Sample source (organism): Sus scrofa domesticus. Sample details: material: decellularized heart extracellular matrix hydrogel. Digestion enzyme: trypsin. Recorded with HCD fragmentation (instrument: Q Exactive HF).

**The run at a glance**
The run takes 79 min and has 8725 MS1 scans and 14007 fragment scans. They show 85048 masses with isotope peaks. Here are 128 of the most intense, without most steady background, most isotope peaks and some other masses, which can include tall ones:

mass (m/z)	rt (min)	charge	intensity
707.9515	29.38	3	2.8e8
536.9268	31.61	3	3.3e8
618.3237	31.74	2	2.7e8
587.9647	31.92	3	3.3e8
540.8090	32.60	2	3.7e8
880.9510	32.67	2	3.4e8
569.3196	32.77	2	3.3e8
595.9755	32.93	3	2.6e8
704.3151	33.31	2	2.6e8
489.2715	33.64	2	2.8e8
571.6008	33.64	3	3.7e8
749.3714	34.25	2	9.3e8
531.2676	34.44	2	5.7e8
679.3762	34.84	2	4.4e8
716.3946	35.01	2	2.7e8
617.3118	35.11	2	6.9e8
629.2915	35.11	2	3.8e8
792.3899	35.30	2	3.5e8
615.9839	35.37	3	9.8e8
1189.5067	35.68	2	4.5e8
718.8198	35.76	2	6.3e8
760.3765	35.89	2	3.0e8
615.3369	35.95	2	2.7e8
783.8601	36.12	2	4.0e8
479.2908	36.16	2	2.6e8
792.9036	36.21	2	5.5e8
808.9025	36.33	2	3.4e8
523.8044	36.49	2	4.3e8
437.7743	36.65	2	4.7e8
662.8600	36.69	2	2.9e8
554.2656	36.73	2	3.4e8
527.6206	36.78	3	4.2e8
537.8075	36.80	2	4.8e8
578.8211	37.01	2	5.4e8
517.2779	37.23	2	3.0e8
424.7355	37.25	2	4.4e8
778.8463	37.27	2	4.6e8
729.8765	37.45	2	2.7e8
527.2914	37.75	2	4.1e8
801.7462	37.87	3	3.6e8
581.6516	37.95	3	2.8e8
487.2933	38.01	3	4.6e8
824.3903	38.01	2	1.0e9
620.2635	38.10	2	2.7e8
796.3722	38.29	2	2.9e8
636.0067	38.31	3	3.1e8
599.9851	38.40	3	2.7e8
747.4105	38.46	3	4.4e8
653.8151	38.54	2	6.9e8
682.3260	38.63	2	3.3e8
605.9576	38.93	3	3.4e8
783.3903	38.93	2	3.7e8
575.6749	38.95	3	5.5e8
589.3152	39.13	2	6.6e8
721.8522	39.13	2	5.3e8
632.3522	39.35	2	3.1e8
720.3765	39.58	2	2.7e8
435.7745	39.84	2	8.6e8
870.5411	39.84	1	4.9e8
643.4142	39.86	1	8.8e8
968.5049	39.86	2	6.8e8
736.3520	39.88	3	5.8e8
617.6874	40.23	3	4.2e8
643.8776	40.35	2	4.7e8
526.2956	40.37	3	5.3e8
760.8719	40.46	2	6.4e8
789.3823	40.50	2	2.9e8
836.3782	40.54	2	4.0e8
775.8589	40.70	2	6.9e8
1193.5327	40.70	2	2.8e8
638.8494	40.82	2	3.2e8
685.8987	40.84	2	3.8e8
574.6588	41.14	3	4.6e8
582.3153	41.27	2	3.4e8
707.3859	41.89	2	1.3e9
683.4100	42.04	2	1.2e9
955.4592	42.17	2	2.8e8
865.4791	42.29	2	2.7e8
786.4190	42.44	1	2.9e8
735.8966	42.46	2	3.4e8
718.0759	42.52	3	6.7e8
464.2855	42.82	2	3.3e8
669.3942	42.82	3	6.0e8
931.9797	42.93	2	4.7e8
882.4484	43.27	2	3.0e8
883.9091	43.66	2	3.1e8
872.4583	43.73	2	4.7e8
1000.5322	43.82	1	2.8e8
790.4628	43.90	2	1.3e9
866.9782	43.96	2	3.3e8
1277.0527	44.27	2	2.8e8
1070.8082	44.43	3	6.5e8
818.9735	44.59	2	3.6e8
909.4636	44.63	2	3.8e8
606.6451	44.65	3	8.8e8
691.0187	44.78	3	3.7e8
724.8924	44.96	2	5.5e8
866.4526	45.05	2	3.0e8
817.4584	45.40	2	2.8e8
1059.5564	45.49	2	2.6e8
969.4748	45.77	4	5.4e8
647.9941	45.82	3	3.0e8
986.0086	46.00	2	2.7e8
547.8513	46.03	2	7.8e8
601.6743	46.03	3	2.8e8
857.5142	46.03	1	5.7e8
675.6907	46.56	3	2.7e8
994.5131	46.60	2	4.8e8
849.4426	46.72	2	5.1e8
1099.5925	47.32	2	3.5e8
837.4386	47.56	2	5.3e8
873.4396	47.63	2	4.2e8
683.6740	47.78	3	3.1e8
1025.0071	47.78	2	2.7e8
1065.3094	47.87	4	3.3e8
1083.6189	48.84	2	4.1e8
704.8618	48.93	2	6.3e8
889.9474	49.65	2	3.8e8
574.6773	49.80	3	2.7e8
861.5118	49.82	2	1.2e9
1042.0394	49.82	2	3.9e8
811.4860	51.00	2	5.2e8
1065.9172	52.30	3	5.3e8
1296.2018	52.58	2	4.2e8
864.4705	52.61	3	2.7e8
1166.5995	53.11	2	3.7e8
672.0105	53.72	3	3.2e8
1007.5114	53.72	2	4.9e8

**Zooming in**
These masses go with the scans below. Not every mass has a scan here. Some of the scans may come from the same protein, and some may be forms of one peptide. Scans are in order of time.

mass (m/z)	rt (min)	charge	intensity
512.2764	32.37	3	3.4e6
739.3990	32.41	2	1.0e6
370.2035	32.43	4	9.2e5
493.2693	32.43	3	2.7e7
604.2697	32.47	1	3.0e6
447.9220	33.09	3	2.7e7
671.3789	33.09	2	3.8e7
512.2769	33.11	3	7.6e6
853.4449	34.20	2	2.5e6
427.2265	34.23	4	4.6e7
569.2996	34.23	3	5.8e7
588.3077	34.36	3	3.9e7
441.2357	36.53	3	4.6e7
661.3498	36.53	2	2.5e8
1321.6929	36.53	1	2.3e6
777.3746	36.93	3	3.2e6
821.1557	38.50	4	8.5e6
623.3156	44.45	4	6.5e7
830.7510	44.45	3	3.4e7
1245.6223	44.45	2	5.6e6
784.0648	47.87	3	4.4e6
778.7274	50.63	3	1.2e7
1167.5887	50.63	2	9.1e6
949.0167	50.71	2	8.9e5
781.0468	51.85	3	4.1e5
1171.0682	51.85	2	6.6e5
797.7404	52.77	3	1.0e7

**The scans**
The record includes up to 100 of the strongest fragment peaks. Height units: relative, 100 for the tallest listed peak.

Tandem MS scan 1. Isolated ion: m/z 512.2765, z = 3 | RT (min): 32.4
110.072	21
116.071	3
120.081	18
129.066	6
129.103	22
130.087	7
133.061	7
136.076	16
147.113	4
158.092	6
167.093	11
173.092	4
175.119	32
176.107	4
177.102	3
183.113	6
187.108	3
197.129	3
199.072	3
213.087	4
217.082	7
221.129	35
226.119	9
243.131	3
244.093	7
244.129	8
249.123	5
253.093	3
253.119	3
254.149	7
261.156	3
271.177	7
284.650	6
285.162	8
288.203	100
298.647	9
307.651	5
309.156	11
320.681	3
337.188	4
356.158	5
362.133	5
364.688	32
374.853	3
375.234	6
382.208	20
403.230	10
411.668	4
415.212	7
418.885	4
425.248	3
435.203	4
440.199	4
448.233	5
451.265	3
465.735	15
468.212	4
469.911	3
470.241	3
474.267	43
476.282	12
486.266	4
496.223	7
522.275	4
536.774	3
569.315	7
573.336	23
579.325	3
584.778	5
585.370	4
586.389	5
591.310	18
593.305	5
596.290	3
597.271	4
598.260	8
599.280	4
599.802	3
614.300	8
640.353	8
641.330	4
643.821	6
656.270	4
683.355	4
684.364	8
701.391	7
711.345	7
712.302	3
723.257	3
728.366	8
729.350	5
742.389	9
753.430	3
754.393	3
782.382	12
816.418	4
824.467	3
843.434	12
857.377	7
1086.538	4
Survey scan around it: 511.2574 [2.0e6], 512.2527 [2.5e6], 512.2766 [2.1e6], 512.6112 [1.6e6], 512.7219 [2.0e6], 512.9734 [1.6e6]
Leading candidate: RDYYLALAH(+57.02)TVR
Chance of being right: 0.90
Source protein: Alpha-1,4 glucan phosphorylase (A0A4X1V5I1)
Ions assigned: y1 = 175.119; y3 = 375.234; y4 = 569.315; y4(2+) = 285.162; y5 = 640.353; y5(2+) = 320.681; y6 = 753.430; y7 = 824.467; b3 = 435.203; b4 = 598.260; b5 = 711.345; b6 = 782.382; b7(2+) = 448.233; y1-17 = 158.092; a5 = 683.355; imm(H) = 110.072; imm(Y) = 136.076

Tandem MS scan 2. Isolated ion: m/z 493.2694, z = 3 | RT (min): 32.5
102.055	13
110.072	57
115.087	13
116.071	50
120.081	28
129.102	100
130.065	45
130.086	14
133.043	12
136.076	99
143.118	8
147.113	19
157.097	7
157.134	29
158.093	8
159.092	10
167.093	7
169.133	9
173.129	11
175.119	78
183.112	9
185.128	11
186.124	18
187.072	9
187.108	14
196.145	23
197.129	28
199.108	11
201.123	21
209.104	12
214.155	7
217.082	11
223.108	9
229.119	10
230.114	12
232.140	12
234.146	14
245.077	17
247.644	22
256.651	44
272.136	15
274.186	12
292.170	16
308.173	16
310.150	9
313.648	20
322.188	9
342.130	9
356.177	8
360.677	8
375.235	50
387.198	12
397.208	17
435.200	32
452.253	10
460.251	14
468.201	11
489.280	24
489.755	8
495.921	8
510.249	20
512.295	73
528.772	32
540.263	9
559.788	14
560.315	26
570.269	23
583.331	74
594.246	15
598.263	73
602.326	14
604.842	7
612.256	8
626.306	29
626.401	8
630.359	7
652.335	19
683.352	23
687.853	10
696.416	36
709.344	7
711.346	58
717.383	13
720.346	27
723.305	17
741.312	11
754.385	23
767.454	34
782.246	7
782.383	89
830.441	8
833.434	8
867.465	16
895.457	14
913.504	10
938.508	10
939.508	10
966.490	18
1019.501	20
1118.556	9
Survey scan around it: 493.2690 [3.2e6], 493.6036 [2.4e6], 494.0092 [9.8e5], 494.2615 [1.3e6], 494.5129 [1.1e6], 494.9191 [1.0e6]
Relative to scan 1, the neutral mass is about 57.02 Da lighter. Shared peaks include scan 1's b3, b4, b5, b6, y1 and y3. Shifted by that mass, divided by the ion's charge: that scan's y4 to 512.295, y4(2+) to 256.651, y5 to 583.331, y5(2+) to 292.170, y6 to 696.416.
Leading candidate: RDYYLALAHTVR
Chance of being right: 0.99
Source protein: Alpha-1,4 glucan phosphorylase (A0A4X1V5I1)
Ions assigned: y1 = 175.119; y2 = 274.186; y3 = 375.235; y4 = 512.295; y4(2+) = 256.651; y5 = 583.331; y5(2+) = 292.170; y6 = 696.416; y7 = 767.454; b2 = 272.136; b3 = 435.200; b4 = 598.263; b5 = 711.346; b5(2+) = 356.177; b6 = 782.383; y1-17 = 158.093; y4-18(2+) = 247.644; a4 = 570.269; a5 = 683.352; a6 = 754.385; internal LA-28 = 157.134; internal TV-28 = 173.129; internal TV-18 = 183.112; internal LA = 185.128; internal TV = 201.123; internal AH = 209.104; internal AHT = 310.150; internal LAH = 322.188; imm(H) = 110.072; imm(Y) = 136.076

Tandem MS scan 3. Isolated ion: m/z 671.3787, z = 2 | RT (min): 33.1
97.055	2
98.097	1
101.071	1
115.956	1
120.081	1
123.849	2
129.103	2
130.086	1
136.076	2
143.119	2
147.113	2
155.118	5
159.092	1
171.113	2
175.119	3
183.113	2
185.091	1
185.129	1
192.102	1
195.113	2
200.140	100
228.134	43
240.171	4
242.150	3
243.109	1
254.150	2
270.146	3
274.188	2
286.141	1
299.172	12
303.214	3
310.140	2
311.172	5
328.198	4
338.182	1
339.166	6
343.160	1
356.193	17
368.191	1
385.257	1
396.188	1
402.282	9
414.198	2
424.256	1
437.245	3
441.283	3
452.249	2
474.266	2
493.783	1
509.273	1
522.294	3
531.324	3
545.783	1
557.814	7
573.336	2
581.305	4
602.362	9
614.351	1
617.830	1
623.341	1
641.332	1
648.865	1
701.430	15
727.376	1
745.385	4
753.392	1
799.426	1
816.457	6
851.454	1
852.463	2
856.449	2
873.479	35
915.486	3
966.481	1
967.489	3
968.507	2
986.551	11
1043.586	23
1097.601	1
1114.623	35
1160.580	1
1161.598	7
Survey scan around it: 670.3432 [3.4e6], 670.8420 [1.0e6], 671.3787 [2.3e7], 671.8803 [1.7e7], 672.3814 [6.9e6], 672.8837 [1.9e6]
Leading candidate: (+57.02)-GLAGLGDVAEVRK
Chance of being right: 0.65
Source protein: Alpha-1,4 glucan phosphorylase (A0A4X1V5I1), if the peptide is right
Ions assigned: y1 = 147.113; y2 = 303.214; y3 = 402.282; y4 = 531.324; y5 = 602.362; y6 = 701.430; y7 = 816.457; y8 = 873.479; y8(2+) = 437.245; y9(2+) = 493.783; y10 = 1043.586; y10(2+) = 522.294; y11 = 1114.623; y11(2+) = 557.814; y12(2+) = 614.351; b2 = 228.134; b3 = 299.172; b4 = 356.193; y1-18 = 129.103; y1-17 = 130.086; y3-17 = 385.257; y7-17 = 799.426; y8-17 = 856.449; y11-17 = 1097.601; b4-18 = 338.182; a2 = 200.140; a4 = 328.198; internal GL-28 = 143.119; internal GL = 171.113; internal LA = 185.129; internal LAG = 242.150; internal LGD = 286.141; internal GLGD = 343.160

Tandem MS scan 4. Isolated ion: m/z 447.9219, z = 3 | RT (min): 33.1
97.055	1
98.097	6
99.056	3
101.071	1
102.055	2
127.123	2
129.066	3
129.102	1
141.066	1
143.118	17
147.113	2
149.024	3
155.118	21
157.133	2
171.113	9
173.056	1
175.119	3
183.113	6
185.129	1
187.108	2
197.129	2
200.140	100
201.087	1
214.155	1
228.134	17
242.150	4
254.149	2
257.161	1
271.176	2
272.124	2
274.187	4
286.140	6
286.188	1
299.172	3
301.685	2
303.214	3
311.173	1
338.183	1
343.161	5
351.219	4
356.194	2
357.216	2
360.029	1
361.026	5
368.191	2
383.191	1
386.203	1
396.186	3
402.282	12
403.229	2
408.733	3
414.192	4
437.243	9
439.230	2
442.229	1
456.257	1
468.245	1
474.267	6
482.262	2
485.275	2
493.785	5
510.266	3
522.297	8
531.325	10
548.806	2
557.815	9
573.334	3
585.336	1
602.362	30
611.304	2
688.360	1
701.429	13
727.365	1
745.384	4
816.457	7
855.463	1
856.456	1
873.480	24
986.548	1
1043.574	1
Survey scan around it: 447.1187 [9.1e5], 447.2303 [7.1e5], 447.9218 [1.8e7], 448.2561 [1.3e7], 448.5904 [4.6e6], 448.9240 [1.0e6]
Leading candidate: (+57.02)-GLAGLGDVAEVRK
Chance of being right: 0.70
Source protein: Alpha-1,4 glucan phosphorylase (A0A4X1V5I1), if the peptide is right
Ions assigned: y1 = 147.113; y2 = 303.214; y3 = 402.282; y4 = 531.325; y5 = 602.362; y5(2+) = 301.685; y6 = 701.429; y6(2+) = 351.219; y7 = 816.457; y7(2+) = 408.733; y8 = 873.480; y8(2+) = 437.243; y9(2+) = 493.785; y10(2+) = 522.297; y11(2+) = 557.815; b2 = 228.134; b3 = 299.172; b4 = 356.194; y1-18 = 129.102; y2-17 = 286.188; y4-18(2+) = 257.161; y5-17 = 585.336; y8-18 = 855.463; y8-17 = 856.456; y9-17(2+) = 485.275; y11-18(2+) = 548.806; b4-18 = 338.183; a2 = 200.140; a3 = 271.176; internal AG-28 = 101.071; internal AG = 129.066; internal GL-28 = 143.118; internal LA-28 = 157.133; internal GL = 171.113; internal GD = 173.056; internal LA = 185.129; internal AE = 201.087; internal LAG = 242.150; internal GDV = 272.124; internal LGD = 286.140; internal GLGD = 343.161; internal AEVR = 456.257; imm(E) = 102.055

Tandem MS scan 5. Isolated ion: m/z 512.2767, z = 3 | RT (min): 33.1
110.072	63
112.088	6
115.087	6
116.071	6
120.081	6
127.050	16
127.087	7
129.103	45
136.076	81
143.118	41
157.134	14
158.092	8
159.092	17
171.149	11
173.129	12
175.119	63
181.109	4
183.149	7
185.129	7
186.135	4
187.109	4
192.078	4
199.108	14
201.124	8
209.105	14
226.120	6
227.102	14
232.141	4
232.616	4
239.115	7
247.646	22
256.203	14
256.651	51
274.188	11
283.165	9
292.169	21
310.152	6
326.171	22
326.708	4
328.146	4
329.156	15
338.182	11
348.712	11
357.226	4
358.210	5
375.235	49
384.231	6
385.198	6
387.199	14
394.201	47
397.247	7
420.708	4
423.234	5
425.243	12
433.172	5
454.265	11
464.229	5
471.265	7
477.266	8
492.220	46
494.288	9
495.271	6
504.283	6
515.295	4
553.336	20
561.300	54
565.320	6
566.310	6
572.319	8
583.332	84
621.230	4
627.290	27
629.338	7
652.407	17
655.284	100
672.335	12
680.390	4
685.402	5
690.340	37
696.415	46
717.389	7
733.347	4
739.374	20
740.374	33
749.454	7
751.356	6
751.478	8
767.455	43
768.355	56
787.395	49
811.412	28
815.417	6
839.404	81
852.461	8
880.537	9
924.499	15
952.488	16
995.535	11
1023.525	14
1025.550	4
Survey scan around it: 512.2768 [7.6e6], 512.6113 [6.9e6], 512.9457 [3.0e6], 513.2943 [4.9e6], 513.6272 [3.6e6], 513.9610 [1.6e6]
Against scan 2, this peptide measures about 57.02 Da heavier. The peaks in common include scan 2's y1, y2, y3, y4(2+), y5, y5(2+), y6 and y7. Shifted by that mass: scan 2's b2 to 329.156, b3 to 492.220, b4 to 655.284, b6 to 839.404.
Leading candidate: (+57.02)-RDYYLALAHTVR
Chance of being right: 0.65
Other possibilities: RD(+57.02)YYLALAHTVR - 0.05
Source protein: Alpha-1,4 glucan phosphorylase (A0A4X1V5I1), if the peptide is right
Ions assigned (top candidate): y1 = 175.119; y2 = 274.188; y3 = 375.235; y4(2+) = 256.651; y5 = 583.332; y5(2+) = 292.169; y6 = 696.415; y6(2+) = 348.712; y7 = 767.455; y7(2+) = 384.231; y8 = 880.537; b2 = 329.156; b3 = 492.220; b4 = 655.284; b4(2+) = 328.146; b6 = 839.404; b7 = 952.488; b8 = 1023.525; y1-17 = 158.092; y3-18 = 357.226; y3-17 = 358.210; y4-18 = 494.288; y4-17 = 495.271; y4-18(2+) = 247.646; y5-18 = 565.320; y5-17 = 566.310; y5-18(2+) = 283.165; b11-17(2+) = 672.335; a1 = 186.135; a3 = 464.229; a4 = 627.290; a6 = 811.412; a7 = 924.499; a8 = 995.535; internal LA-28 = 157.134; internal TV-28 = 173.129; internal AH-28 = 181.109; internal LA = 185.129; internal TV = 201.124; internal AH = 209.105; internal HT = 239.115; internal AHT = 310.152; internal HTV = 338.182; internal LAHT = 423.234; imm(H) = 110.072; imm(R-17) = 112.088; imm(Y) = 136.076

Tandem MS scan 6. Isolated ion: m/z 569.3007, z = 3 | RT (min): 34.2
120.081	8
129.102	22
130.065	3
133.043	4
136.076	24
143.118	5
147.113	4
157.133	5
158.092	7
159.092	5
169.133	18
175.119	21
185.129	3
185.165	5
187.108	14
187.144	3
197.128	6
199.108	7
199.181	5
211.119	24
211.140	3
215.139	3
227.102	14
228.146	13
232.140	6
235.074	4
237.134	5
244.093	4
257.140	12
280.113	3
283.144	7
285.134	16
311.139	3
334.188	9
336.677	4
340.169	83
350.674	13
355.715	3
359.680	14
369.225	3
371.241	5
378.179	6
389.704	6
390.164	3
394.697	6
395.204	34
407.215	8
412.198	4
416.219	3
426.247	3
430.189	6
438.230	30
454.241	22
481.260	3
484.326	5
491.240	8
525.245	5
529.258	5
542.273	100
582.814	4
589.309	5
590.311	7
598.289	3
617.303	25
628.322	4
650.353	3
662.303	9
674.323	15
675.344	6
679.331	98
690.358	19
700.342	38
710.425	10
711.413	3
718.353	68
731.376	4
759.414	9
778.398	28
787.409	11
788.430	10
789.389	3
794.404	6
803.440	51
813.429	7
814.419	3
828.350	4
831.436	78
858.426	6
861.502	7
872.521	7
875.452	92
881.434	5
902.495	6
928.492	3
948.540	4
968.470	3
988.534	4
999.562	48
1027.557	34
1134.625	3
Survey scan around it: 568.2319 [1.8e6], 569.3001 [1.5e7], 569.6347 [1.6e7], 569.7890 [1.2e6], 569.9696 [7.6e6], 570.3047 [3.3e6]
Leading candidate: ARPEYTLPVHFYGR
Chance of being right: 0.99
Source protein: Alpha-1,4 glucan phosphorylase (A0A4X1V5I1)
Ions assigned: y1 = 175.119; y2 = 232.140; y3 = 395.204; y4 = 542.273; y5 = 679.331; y5(2+) = 340.169; y6 = 778.398; y6(2+) = 389.704; y7 = 875.452; y7(2+) = 438.230; y8 = 988.534; b2 = 228.146; b4 = 454.241; b5 = 617.303; b6 = 718.353; b6(2+) = 359.680; b7 = 831.436; b7(2+) = 416.219; b8 = 928.492; b9 = 1027.557; b10(2+) = 582.814; y1-17 = 158.092; y3-17 = 378.179; y4-17 = 525.245; y5-17 = 662.303; y7-17 = 858.426; b2-17 = 211.119; b6-18 = 700.342; b6-18(2+) = 350.674; b7-18 = 813.429; b7-18(2+) = 407.215; a4 = 426.247; a5 = 589.309; a6 = 690.358; a7 = 803.440; a9 = 999.562; internal PV-28 = 169.133; internal TL-28 = 187.144; internal PV = 197.128; internal PE-28 = 199.108; internal TL = 215.139; internal PE = 227.102; internal VH = 237.134; internal HF-28 = 257.140; internal FY-28 = 283.144; internal HF = 285.134; internal FY = 311.139; internal PVH = 334.188; internal PEY = 390.164; imm(F) = 120.081; imm(Y) = 136.076

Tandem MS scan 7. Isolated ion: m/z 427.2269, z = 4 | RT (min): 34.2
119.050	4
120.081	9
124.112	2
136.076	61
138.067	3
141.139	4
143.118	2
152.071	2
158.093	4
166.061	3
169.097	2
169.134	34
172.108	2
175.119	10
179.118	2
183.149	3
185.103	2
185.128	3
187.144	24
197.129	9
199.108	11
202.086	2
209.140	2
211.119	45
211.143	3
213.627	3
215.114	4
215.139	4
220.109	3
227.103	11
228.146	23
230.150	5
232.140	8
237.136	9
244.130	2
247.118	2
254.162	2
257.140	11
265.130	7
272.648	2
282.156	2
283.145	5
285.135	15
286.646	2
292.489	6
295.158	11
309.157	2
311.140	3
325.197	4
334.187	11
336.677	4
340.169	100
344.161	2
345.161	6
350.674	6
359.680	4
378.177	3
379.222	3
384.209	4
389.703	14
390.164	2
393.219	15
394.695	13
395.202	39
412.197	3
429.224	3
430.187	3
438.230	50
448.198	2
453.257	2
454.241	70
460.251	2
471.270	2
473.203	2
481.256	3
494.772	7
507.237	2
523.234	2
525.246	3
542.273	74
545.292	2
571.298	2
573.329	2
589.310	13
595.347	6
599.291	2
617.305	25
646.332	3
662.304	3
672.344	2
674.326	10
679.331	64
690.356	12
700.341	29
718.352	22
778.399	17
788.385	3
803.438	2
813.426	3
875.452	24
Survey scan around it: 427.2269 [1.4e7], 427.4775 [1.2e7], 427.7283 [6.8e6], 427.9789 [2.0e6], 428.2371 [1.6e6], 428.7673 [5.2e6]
Same neutral mass as scan 6, in a different charge state and at about the same time. Shared peaks include scan 6's y3, y4, y5, y5(2+), y6, y6(2+), y7 and y7(2+).
Leading candidate: ARPEYTLPVHFYGR
Chance of being right: 0.99
Source protein: Alpha-1,4 glucan phosphorylase (A0A4X1V5I1)
Ions assigned: y1 = 175.119; y2 = 232.140; y3 = 395.202; y4 = 542.273; y5 = 679.331; y5(2+) = 340.169; y6 = 778.399; y6(2+) = 389.703; y7 = 875.452; y7(2+) = 438.230; y7(3+) = 292.489; y8(2+) = 494.772; y9(2+) = 545.292; b2 = 228.146; b3 = 325.197; b4 = 454.241; b5 = 617.305; b5(2+) = 309.157; b6 = 718.352; b6(2+) = 359.680; y1-17 = 158.093; y2-17 = 215.114; y3-17 = 378.177; y4-17 = 525.246; y5-17 = 662.304; b2-17 = 211.119; b5-18 = 599.291; b6-18 = 700.341; b6-18(2+) = 350.674; b7-18 = 813.426; a5 = 589.310; a6 = 690.356; internal PV-28 = 169.134; internal LP-28 = 183.149; internal TL-28 = 187.144; internal PV = 197.129; internal PE-28 = 199.108; internal VH-28 = 209.140; internal LP = 211.143; internal TL = 215.139; internal PE = 227.103; internal VH = 237.136; internal RP = 254.162; internal HF-28 = 257.140; internal FY-28 = 283.145; internal HF = 285.135; internal FY = 311.140; internal PVH = 334.187; internal PEY = 390.164; internal HFY = 448.198; internal PVHF = 481.256; imm(F) = 120.081; imm(Y) = 136.076

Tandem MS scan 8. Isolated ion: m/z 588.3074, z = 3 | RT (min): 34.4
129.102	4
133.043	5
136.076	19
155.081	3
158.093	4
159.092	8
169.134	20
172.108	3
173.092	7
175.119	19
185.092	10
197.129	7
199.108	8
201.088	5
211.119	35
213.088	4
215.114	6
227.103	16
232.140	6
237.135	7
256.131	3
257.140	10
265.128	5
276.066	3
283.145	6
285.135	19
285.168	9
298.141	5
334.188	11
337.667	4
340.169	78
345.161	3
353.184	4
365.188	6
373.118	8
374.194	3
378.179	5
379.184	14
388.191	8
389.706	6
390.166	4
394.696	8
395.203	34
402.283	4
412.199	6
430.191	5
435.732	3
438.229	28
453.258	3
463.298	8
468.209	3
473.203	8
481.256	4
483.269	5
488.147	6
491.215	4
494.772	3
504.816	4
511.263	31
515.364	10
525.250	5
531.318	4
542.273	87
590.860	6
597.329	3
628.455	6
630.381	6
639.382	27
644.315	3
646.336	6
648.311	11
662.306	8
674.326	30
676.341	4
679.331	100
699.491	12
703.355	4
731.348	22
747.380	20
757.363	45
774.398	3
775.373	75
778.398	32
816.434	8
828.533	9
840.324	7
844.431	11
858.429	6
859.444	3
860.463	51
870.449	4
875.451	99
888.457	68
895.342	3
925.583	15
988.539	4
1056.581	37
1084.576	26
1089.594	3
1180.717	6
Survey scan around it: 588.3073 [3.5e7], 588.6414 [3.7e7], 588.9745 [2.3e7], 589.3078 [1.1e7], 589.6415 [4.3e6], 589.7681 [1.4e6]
Relative to scan 6, this peptide measures about 57.02 Da heavier. Recurring here: scan 6's y4, y5, y5(2+), y6, y6(2+), y7, y7(2+) and y8. Shifted by that mass, divided by the ion's charge: scan 6's b2 to 285.168, b4 to 511.263, b5 to 674.326, b6 to 775.373, b6(2+) to 388.191.
Leading candidate: (+57.02)-ARPEYTLPVHFYGR
Chance of being right: 0.65
Source protein: Alpha-1,4 glucan phosphorylase (A0A4X1V5I1), if the peptide is right
Ions assigned: y1 = 175.119; y2 = 232.140; y3 = 395.203; y4 = 542.273; y5 = 679.331; y5(2+) = 340.169; y6 = 778.398; y6(2+) = 389.706; y7 = 875.451; y7(2+) = 438.229; y8 = 988.539; y8(2+) = 494.772; y9 = 1089.594; b2 = 285.168; b4 = 511.263; b5 = 674.326; b5(2+) = 337.667; b6 = 775.373; b6(2+) = 388.191; b7 = 888.457; b9 = 1084.576; y1-17 = 158.093; y2-17 = 215.114; y3-17 = 378.179; y4-17 = 525.250; y5-17 = 662.306; y7-17 = 858.429; b6-18 = 757.363; b6-18(2+) = 379.184; b7-18 = 870.449; b7-18(2+) = 435.732; b11-17(2+) = 676.341; a4 = 483.269; a6 = 747.380; a7 = 860.463; a9 = 1056.581; internal PV-28 = 169.134; internal PV = 197.129; internal PE-28 = 199.108; internal PE = 227.103; internal VH = 237.135; internal HF-28 = 257.140; internal HF = 285.135; internal PVH = 334.188; internal PEY = 390.166; internal PVHF = 481.256; internal PEYT = 491.215; internal PVHFY = 644.315; imm(Y) = 136.076

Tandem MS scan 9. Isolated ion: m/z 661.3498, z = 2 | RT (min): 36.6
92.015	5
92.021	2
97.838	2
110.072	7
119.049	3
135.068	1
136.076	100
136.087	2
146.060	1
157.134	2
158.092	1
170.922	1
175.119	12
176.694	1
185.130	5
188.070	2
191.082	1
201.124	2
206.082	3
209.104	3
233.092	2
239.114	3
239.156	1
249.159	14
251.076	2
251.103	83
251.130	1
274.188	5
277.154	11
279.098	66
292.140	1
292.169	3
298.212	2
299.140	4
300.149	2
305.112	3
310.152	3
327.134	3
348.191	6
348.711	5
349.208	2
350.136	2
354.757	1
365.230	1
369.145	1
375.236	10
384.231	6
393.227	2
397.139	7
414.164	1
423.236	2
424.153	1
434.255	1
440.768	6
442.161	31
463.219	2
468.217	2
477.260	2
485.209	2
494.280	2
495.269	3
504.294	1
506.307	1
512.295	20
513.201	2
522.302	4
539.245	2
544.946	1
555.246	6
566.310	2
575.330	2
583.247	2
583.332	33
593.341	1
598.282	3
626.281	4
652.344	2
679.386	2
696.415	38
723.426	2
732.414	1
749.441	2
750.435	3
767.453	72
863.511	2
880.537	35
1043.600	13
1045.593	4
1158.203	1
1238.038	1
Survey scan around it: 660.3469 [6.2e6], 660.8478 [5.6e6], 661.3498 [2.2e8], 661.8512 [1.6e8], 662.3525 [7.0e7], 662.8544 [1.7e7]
Against scan 2, the neutral mass is about 156.10 Da lighter. Recurring here: that scan's y1, y2, y3, y4, y5, y5(2+), y6 and y7. Moved by the same mass: scan 2's b3 to 279.098 (b2 here), b4 to 442.161 (b3 here), b5 to 555.246 (b4 here), b6 to 626.281 (b5 here).
Leading candidate: DYYLALAHTVR
Chance of being right: 0.99
Source protein: Alpha-1,4 glucan phosphorylase (A0A4X1V5I1)
Ions assigned: y1 = 175.119; y2 = 274.188; y3 = 375.236; y4 = 512.295; y5 = 583.332; y5(2+) = 292.169; y6 = 696.415; y6(2+) = 348.711; y7 = 767.453; y7(2+) = 384.231; y8 = 880.537; y8(2+) = 440.768; y9 = 1043.600; y9(2+) = 522.302; b2 = 279.098; b3 = 442.161; b4 = 555.246; b5 = 626.281; y1-17 = 158.092; y4-18 = 494.280; y4-17 = 495.269; y5-17 = 566.310; y6-17 = 679.386; y7-18 = 749.441; y8-17 = 863.511; b3-18 = 424.153; a2 = 251.103; a3 = 414.164; prec-18(2+) = 652.344; internal LA-28 = 157.134; internal LA = 185.130; internal TV = 201.124; internal AH = 209.104; internal HT = 239.114; internal YL-28 = 249.159; internal YL = 277.154; internal AHT-18 = 292.140; internal LAL = 298.212; internal YY-28 = 299.140; internal AHT = 310.152; internal YY = 327.134; internal YLA = 348.191; internal ALAH = 393.227; internal LAHT = 423.236; imm(H) = 110.072; imm(Y) = 136.076

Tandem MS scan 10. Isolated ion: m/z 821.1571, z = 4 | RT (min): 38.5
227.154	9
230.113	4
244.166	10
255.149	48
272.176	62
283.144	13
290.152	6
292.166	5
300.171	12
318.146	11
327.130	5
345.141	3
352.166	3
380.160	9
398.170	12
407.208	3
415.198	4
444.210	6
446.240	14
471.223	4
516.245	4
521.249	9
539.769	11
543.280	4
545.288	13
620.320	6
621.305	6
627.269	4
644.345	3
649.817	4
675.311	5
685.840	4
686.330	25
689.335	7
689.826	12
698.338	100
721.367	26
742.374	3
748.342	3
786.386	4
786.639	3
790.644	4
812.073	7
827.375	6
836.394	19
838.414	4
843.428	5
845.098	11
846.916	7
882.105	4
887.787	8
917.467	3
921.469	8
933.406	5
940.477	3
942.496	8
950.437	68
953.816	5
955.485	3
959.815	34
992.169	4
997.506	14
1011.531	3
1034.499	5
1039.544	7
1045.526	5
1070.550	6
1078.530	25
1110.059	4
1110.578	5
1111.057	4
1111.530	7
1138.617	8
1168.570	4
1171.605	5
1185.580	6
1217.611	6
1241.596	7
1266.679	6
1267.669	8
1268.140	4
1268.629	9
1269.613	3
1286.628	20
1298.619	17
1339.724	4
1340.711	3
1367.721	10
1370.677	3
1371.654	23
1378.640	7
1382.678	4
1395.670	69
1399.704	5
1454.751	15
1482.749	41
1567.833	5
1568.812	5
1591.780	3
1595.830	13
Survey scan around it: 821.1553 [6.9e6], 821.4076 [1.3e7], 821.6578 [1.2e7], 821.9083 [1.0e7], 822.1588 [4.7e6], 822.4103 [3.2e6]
Leading candidate: WLDTQVVLAM(+57.02)PYDTPVPGYKNDTVNTMR
Chance of being right: 0.70
Source protein: Alpha-1,4 glucan phosphorylase (A0A4X1V5I1), if the peptide is right
Ions assigned: y3 = 407.208; y4 = 521.249; y5 = 620.320; y6 = 721.367; y7 = 836.394; y8 = 950.437; y9 = 1078.530; y9(2+) = 539.769; y10 = 1241.596; y10(2+) = 621.305; y11 = 1298.619; y11(2+) = 649.817; y12 = 1395.670; y12(2+) = 698.338; y14 = 1591.780; y15(2+) = 846.916; y18(2+) = 1034.499; b2 = 300.171; b3 = 415.198; b4 = 516.245; y8-17 = 933.406; y12-17 = 1378.640; y12-18(2+) = 689.335; y12-17(2+) = 689.826; y15-17(2+) = 838.414; a2 = 272.176; internal TQ = 230.113; internal YK = 292.166; internal PGY = 318.146; internal DTQ-18 = 327.130; internal DTQ = 345.141; internal DTQV = 444.210; internal PGYK = 446.240; internal PGYKND = 675.311

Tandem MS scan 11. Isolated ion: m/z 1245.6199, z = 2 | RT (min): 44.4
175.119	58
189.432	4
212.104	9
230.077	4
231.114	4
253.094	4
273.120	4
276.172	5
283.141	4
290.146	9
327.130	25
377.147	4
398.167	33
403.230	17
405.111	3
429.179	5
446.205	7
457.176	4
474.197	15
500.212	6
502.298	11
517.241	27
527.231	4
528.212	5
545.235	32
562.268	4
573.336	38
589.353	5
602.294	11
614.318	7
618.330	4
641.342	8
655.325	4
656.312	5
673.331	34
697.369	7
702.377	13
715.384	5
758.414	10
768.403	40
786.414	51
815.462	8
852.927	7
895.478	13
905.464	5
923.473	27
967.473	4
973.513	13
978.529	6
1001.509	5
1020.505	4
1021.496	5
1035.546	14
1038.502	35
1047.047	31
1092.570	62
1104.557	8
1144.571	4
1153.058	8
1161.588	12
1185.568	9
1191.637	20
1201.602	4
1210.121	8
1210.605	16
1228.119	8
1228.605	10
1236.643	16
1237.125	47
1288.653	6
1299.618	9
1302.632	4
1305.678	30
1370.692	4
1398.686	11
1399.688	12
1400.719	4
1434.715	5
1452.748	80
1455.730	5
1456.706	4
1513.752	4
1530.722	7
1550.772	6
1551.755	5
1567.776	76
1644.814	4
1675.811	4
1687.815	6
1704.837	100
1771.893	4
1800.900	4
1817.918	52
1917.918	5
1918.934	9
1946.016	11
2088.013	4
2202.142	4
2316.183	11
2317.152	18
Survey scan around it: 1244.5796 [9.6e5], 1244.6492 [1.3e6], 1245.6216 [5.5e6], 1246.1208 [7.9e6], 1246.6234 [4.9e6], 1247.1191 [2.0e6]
Leading candidate: APNDFKLHDFNVGGYIEAVLDR
Chance of being right: 0.90
Source protein: Alpha-1,4 glucan phosphorylase (A0A4X1V5I1)
Ions assigned: y1 = 175.119; y2 = 290.146; y3 = 403.230; y4 = 502.298; y5 = 573.336; y6 = 702.377; y7 = 815.462; y8 = 978.529; y9 = 1035.546; y10 = 1092.570; y11 = 1191.637; y12 = 1305.678; y13 = 1452.748; y14 = 1567.776; y15 = 1704.837; y15(2+) = 852.927; y16 = 1817.918; y17 = 1946.016; y17(2+) = 973.513; y18(2+) = 1047.047; y19(2+) = 1104.557; y20(2+) = 1161.588; b3 = 283.141; b4 = 398.167; b5 = 545.235; b6 = 673.331; b7 = 786.414; b8 = 923.473; b9 = 1038.502; b10 = 1185.568; b11 = 1299.618; b12 = 1398.686; b17 = 1917.918; b19 = 2088.013; y2-17 = 273.120; y12-17 = 1288.653; y15-17 = 1687.815; y16-17 = 1800.900; y20-17(2+) = 1153.058; y21-17(2+) = 1201.602; b5-18 = 527.231; b5-17 = 528.212; b6-18 = 655.325; b7-18 = 768.403; b8-18 = 905.464; a5 = 517.241; a8 = 895.478; a12 = 1370.692; prec-17(2+) = 1237.125; internal PN = 212.104; internal ND = 230.077; internal HD = 253.094; internal FK = 276.172; internal PND = 327.130; internal NDF = 377.147; internal PNDF = 474.197; internal PNDFK = 602.294; b12+i = 1399.688; b17+i = 1918.934

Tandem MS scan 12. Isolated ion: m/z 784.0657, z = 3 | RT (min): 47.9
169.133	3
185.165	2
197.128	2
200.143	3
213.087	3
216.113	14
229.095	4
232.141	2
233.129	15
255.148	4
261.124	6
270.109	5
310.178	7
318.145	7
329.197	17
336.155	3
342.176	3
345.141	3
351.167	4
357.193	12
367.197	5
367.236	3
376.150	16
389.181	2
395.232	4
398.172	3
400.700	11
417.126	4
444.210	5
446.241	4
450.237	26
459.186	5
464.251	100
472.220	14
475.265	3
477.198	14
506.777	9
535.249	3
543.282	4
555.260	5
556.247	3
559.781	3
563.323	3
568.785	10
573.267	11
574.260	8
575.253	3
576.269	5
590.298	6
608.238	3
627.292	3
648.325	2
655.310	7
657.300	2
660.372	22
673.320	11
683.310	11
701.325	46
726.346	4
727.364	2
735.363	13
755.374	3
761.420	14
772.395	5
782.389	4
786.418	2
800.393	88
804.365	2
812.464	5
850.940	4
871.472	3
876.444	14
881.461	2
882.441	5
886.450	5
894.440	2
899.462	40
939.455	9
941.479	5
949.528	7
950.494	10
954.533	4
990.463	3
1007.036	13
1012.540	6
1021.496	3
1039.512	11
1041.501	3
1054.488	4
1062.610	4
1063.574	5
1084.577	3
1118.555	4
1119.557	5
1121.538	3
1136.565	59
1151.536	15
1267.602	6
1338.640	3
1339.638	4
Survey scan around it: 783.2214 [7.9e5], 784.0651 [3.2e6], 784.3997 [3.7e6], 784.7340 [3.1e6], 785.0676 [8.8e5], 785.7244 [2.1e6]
Leading candidate: (+57.02)-WLDTQVVLAMPYDTPVPGYK
Chance of being right: 0.75
Source protein: Alpha-1,4 glucan phosphorylase (A0A4X1V5I1), if the peptide is right
Ions assigned: y2 = 310.178; y3 = 367.197; y4 = 464.251; y5 = 563.323; y6 = 660.372; y7 = 761.420; y8 = 876.444; y9 = 1039.512; y10 = 1136.565; y10(2+) = 568.785; y11 = 1267.602; y12 = 1338.640; b2 = 357.193; b3 = 472.220; b4 = 573.267; b5 = 701.325; b6 = 800.393; b7 = 899.462; b8 = 1012.540; y4-18 = 446.241; y9-18 = 1021.496; y10-18 = 1118.555; y10-18(2+) = 559.781; b4-18 = 555.260; b5-18 = 683.310; b6-18 = 782.389; b7-18 = 881.461; b7-17 = 882.441; a1 = 216.113; a2 = 329.197; a6 = 772.395; a7 = 871.472; internal PV-28 = 169.133; internal PV = 197.128; internal PY-28 = 233.129; internal PY = 261.124; internal PGY = 318.145; internal DTQ = 345.141; internal PYD = 376.150; internal TPVP = 395.232; internal DTQV = 444.210; internal PYDT = 477.198; internal PYDTPV = 673.320; y10-18+i = 1119.557; y12+i = 1339.638

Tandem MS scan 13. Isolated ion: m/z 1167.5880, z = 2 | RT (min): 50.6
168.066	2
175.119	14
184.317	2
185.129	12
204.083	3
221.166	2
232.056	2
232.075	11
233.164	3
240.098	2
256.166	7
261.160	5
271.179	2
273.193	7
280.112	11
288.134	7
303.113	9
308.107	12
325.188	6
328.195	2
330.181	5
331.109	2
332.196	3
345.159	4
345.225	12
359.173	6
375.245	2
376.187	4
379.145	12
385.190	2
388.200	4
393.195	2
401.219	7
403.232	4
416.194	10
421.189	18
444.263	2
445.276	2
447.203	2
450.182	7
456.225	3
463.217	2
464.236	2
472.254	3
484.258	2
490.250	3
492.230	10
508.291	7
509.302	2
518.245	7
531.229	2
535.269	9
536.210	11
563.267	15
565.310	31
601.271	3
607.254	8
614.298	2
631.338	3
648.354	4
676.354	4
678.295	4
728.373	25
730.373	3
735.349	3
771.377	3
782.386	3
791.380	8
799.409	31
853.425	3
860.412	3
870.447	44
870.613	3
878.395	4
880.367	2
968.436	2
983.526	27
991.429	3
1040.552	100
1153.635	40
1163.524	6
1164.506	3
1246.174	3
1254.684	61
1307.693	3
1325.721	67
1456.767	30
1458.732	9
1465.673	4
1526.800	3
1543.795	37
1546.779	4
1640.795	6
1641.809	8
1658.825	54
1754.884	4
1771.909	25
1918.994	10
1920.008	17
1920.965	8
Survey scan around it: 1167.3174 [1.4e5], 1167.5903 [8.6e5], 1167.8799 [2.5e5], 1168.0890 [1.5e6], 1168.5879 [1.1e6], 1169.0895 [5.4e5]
Leading candidate: LAAC(+57.02)FLDSMATLGLAAYGYGIR
Chance of being right: 0.99
Source protein: Alpha-1,4 glucan phosphorylase (A0A4X1V5I1)
Ions assigned: y1 = 175.119; y3 = 345.225; y4 = 508.291; y5 = 565.310; y6 = 728.373; y7 = 799.409; y8 = 870.447; y9 = 983.526; y10 = 1040.552; y11 = 1153.635; y12 = 1254.684; y13 = 1325.721; y14 = 1456.767; y15 = 1543.795; y16 = 1658.825; y17 = 1771.909; y18 = 1918.994; b2 = 185.129; b3 = 256.166; b4 = 416.194; b5 = 563.267; b6 = 676.354; b7 = 791.380; y2-17 = 271.179; y3-17 = 328.195; y7-17 = 782.386; y8-17 = 853.425; y16-18 = 1640.795; y16-17 = 1641.809; y17-17 = 1754.884; b9-18 = 991.429; b11-18 = 1163.524; a4 = 388.200; a5 = 535.269; a6 = 648.354; internal AC(+57.02) = 232.075; internal FL-28 = 233.164; internal FL = 261.160; internal C(+57.02)F-28 = 280.112; internal AAC(+57.02) = 303.113; internal C(+57.02)F = 308.107; internal FLD = 376.187; internal AC(+57.02)F = 379.145; internal C(+57.02)FL = 421.189; internal AAC(+57.02)F = 450.182; internal FLDS = 463.217; internal AC(+57.02)FL = 492.230; y18+i = 1920.008

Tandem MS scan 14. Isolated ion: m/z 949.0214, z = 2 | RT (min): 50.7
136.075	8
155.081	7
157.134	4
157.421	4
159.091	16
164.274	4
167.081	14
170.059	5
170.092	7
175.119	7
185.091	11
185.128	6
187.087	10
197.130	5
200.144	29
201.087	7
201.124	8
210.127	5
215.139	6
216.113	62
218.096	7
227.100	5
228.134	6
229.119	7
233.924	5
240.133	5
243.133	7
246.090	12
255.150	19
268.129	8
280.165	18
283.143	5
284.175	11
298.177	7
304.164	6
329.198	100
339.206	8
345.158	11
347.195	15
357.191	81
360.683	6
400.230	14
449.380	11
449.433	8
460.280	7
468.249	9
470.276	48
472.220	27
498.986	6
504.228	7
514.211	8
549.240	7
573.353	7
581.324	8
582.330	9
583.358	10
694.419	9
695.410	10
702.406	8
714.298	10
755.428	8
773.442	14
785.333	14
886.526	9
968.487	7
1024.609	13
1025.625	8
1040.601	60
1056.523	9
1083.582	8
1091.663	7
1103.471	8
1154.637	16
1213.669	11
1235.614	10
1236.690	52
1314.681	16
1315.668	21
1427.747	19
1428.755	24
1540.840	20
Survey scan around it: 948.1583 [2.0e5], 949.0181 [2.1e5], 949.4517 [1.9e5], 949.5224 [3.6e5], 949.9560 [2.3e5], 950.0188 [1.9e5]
Leading candidate: (+57.02)-WLLLC(+57.02)NPGLAELIAEK
Chance of being right: 0.65
Source protein: a variant or close relative of Alpha-1,4 glucan phosphorylase (A0A4X1V5I1), if the peptide is right
Ions assigned: y3 = 347.195; y4 = 460.280; y5 = 573.353; y6 = 702.406; y7 = 773.442; y8 = 886.526; y10 = 1040.601; y11 = 1154.637; y12 = 1314.681; y13 = 1427.747; y14 = 1540.840; b2 = 357.191; b3 = 470.276; b4 = 583.358; y7-18 = 755.428; a1 = 216.113; a2 = 329.198; internal PG = 155.081; internal LA-28 = 157.134; internal LA = 185.128; internal AE = 201.087; internal EL-28 = 215.139; internal EL = 243.133; imm(W) = 159.091; y13+i = 1428.755

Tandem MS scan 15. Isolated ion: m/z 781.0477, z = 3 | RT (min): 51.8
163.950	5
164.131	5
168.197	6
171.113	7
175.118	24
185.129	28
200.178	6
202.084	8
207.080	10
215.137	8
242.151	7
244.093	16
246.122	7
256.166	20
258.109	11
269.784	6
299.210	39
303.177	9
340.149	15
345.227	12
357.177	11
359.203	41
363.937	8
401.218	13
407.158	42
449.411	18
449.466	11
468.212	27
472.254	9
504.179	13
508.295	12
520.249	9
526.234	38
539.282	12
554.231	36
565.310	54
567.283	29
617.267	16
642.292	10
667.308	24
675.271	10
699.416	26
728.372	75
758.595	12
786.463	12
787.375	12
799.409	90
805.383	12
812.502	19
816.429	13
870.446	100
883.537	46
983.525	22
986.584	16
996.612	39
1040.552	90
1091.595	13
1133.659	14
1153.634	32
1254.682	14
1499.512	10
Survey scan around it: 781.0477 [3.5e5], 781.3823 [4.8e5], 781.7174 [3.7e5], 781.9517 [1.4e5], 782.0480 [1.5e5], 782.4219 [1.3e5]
Compared with scan 13, the neutral mass is about 6.96 Da heavier. The peaks in common include scan 13's y5, y6, y7, y8, y9, y10, y11 and y12.
Leading candidate: LAAC(+47.98)FLDSM(+15.99)ATLGLAAYGYGIR
Chance of being right: 0.90
Source protein: Alpha-1,4 glucan phosphorylase (A0A4X1V5I1)
Ions assigned: y1 = 175.118; y3 = 345.227; y5 = 565.310; y6 = 728.372; y7 = 799.409; y8 = 870.446; y9 = 983.525; y10 = 1040.552; y11 = 1153.634; y12 = 1254.682; b2 = 185.129; b3 = 256.166; b4 = 407.158; b5 = 554.231; b6 = 667.308; a5 = 526.234; internal LG = 171.113; internal TL = 215.137; internal GLA = 242.151

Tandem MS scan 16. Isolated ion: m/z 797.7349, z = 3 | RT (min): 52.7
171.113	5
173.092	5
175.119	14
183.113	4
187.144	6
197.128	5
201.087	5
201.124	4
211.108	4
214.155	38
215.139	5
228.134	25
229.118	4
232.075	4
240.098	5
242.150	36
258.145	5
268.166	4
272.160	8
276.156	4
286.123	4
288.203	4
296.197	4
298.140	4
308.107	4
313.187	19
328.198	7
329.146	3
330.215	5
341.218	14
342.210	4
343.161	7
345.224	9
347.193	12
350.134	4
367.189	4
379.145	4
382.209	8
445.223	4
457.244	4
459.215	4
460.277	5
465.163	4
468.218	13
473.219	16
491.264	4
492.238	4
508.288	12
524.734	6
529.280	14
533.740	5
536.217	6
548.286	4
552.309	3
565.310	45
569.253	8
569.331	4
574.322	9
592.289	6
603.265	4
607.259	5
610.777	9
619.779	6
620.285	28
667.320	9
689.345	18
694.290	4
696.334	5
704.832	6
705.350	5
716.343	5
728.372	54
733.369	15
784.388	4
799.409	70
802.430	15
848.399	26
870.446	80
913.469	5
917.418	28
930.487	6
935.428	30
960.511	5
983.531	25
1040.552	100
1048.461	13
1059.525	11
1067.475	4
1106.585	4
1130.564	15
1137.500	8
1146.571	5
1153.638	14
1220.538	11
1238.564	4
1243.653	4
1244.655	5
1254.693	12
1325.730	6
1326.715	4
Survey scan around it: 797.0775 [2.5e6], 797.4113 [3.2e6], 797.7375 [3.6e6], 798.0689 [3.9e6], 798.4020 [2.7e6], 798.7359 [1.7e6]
Compared with scan 13, the neutral mass is about 57.02 Da heavier. Shared peaks include that scan's y6, y7, y8, y9, y10, y11, y12 and y13. Shifted by that mass: scan 13's b2 to 242.150, b3 to 313.187, b4 to 473.219, b5 to 620.285, b6 to 733.369.
Leading candidate: (+57.02)-LAAC(+57.02)FLDSMATLGLAAYGYGIR
Chance of being right: 0.75
Source protein: Alpha-1,4 glucan phosphorylase (A0A4X1V5I1), if the peptide is right
Ions assigned: y1 = 175.119; y2 = 288.203; y3 = 345.224; y4 = 508.288; y5 = 565.310; y6 = 728.372; y7 = 799.409; y8 = 870.446; y9 = 983.531; y10 = 1040.552; y11 = 1153.638; y12 = 1254.693; y13 = 1325.730; b1 = 171.113; b2 = 242.150; b3 = 313.187; b4 = 473.219; b5 = 620.285; b6 = 733.369; b7 = 848.399; b8 = 935.428; b10 = 1137.500; b11 = 1238.564; y3-17 = 328.198; y4-17 = 491.264; y5-17 = 548.286; b8-18 = 917.418; b9-18 = 1048.461; b11-18 = 1220.538; a2 = 214.155; a4 = 445.223; a5 = 592.289; internal AT = 173.092; internal TL-28 = 187.144; internal TL-18 = 197.128; internal LD-28 = 201.124; internal TL = 215.139; internal LD = 229.118; internal AC(+57.02) = 232.075; internal TLG = 272.160; internal C(+57.02)F = 308.107; internal AC(+57.02)F = 379.145; internal C(+57.02)FLD = 536.217

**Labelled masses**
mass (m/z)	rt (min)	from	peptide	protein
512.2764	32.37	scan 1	RDYYLALAH(+57.02)TVR	Alpha-1,4 glucan phosphorylase (A0A4X1V5I1)
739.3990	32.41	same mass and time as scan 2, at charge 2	RDYYLALAHTVR	Alpha-1,4 glucan phosphorylase (A0A4X1V5I1)
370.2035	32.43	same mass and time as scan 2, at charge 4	RDYYLALAHTVR	Alpha-1,4 glucan phosphorylase (A0A4X1V5I1)
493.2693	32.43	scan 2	RDYYLALAHTVR	Alpha-1,4 glucan phosphorylase (A0A4X1V5I1)
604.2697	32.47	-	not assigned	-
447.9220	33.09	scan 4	(+57.02)-GLAGLGDVAEVRK (uncertain)	Alpha-1,4 glucan phosphorylase (A0A4X1V5I1), if the peptide is right
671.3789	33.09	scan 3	(+57.02)-GLAGLGDVAEVRK (uncertain)	Alpha-1,4 glucan phosphorylase (A0A4X1V5I1), if the peptide is right
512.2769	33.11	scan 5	(+57.02)-RDYYLALAHTVR (uncertain)	Alpha-1,4 glucan phosphorylase (A0A4X1V5I1), if the peptide is right
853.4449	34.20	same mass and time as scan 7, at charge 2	ARPEYTLPVHFYGR	Alpha-1,4 glucan phosphorylase (A0A4X1V5I1)
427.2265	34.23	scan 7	ARPEYTLPVHFYGR	Alpha-1,4 glucan phosphorylase (A0A4X1V5I1)
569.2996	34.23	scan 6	ARPEYTLPVHFYGR	Alpha-1,4 glucan phosphorylase (A0A4X1V5I1)
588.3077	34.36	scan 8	(+57.02)-ARPEYTLPVHFYGR (uncertain)	Alpha-1,4 glucan phosphorylase (A0A4X1V5I1), if the peptide is right
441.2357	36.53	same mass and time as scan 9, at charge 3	DYYLALAHTVR	Alpha-1,4 glucan phosphorylase (A0A4X1V5I1)
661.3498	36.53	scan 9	DYYLALAHTVR	Alpha-1,4 glucan phosphorylase (A0A4X1V5I1)
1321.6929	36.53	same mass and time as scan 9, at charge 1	DYYLALAHTVR	Alpha-1,4 glucan phosphorylase (A0A4X1V5I1)
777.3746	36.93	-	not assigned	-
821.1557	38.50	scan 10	WLDTQVVLAM(+57.02)PYDTPVPGYKNDTVNTMR (uncertain)	Alpha-1,4 glucan phosphorylase (A0A4X1V5I1), if the peptide is right
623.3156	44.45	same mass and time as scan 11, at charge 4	APNDFKLHDFNVGGYIEAVLDR	Alpha-1,4 glucan phosphorylase (A0A4X1V5I1)
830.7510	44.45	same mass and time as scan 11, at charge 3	APNDFKLHDFNVGGYIEAVLDR	Alpha-1,4 glucan phosphorylase (A0A4X1V5I1)
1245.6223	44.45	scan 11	APNDFKLHDFNVGGYIEAVLDR	Alpha-1,4 glucan phosphorylase (A0A4X1V5I1)
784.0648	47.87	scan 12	(+57.02)-WLDTQVVLAMPYDTPVPGYK (uncertain)	Alpha-1,4 glucan phosphorylase (A0A4X1V5I1), if the peptide is right
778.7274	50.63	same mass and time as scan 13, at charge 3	LAAC(+57.02)FLDSMATLGLAAYGYGIR	Alpha-1,4 glucan phosphorylase (A0A4X1V5I1)
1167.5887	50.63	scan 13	LAAC(+57.02)FLDSMATLGLAAYGYGIR	Alpha-1,4 glucan phosphorylase (A0A4X1V5I1)
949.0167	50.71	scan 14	(+57.02)-WLLLC(+57.02)NPGLAELIAEK (uncertain)	a variant or close relative of Alpha-1,4 glucan phosphorylase (A0A4X1V5I1), if the peptide is right
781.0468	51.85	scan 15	LAAC(+47.98)FLDSM(+15.99)ATLGLAAYGYGIR	Alpha-1,4 glucan phosphorylase (A0A4X1V5I1)
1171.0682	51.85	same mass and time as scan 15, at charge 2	LAAC(+47.98)FLDSM(+15.99)ATLGLAAYGYGIR	Alpha-1,4 glucan phosphorylase (A0A4X1V5I1)
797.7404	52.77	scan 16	(+57.02)-LAAC(+57.02)FLDSMATLGLAAYGYGIR (uncertain)	Alpha-1,4 glucan phosphorylase (A0A4X1V5I1), if the peptide is right

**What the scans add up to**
- Scans 1, 2, 6, 7, 9, 11, 13 and 15: 5 peptides of Alpha-1,4 glucan phosphorylase (A0A4X1V5I1). These scans cover residues 50-61, 140-161, 193-206 and 249-270 of its 843 residues. Scans 3, 4, 5, 8, 10, 12, 14 and 16 may belong here too.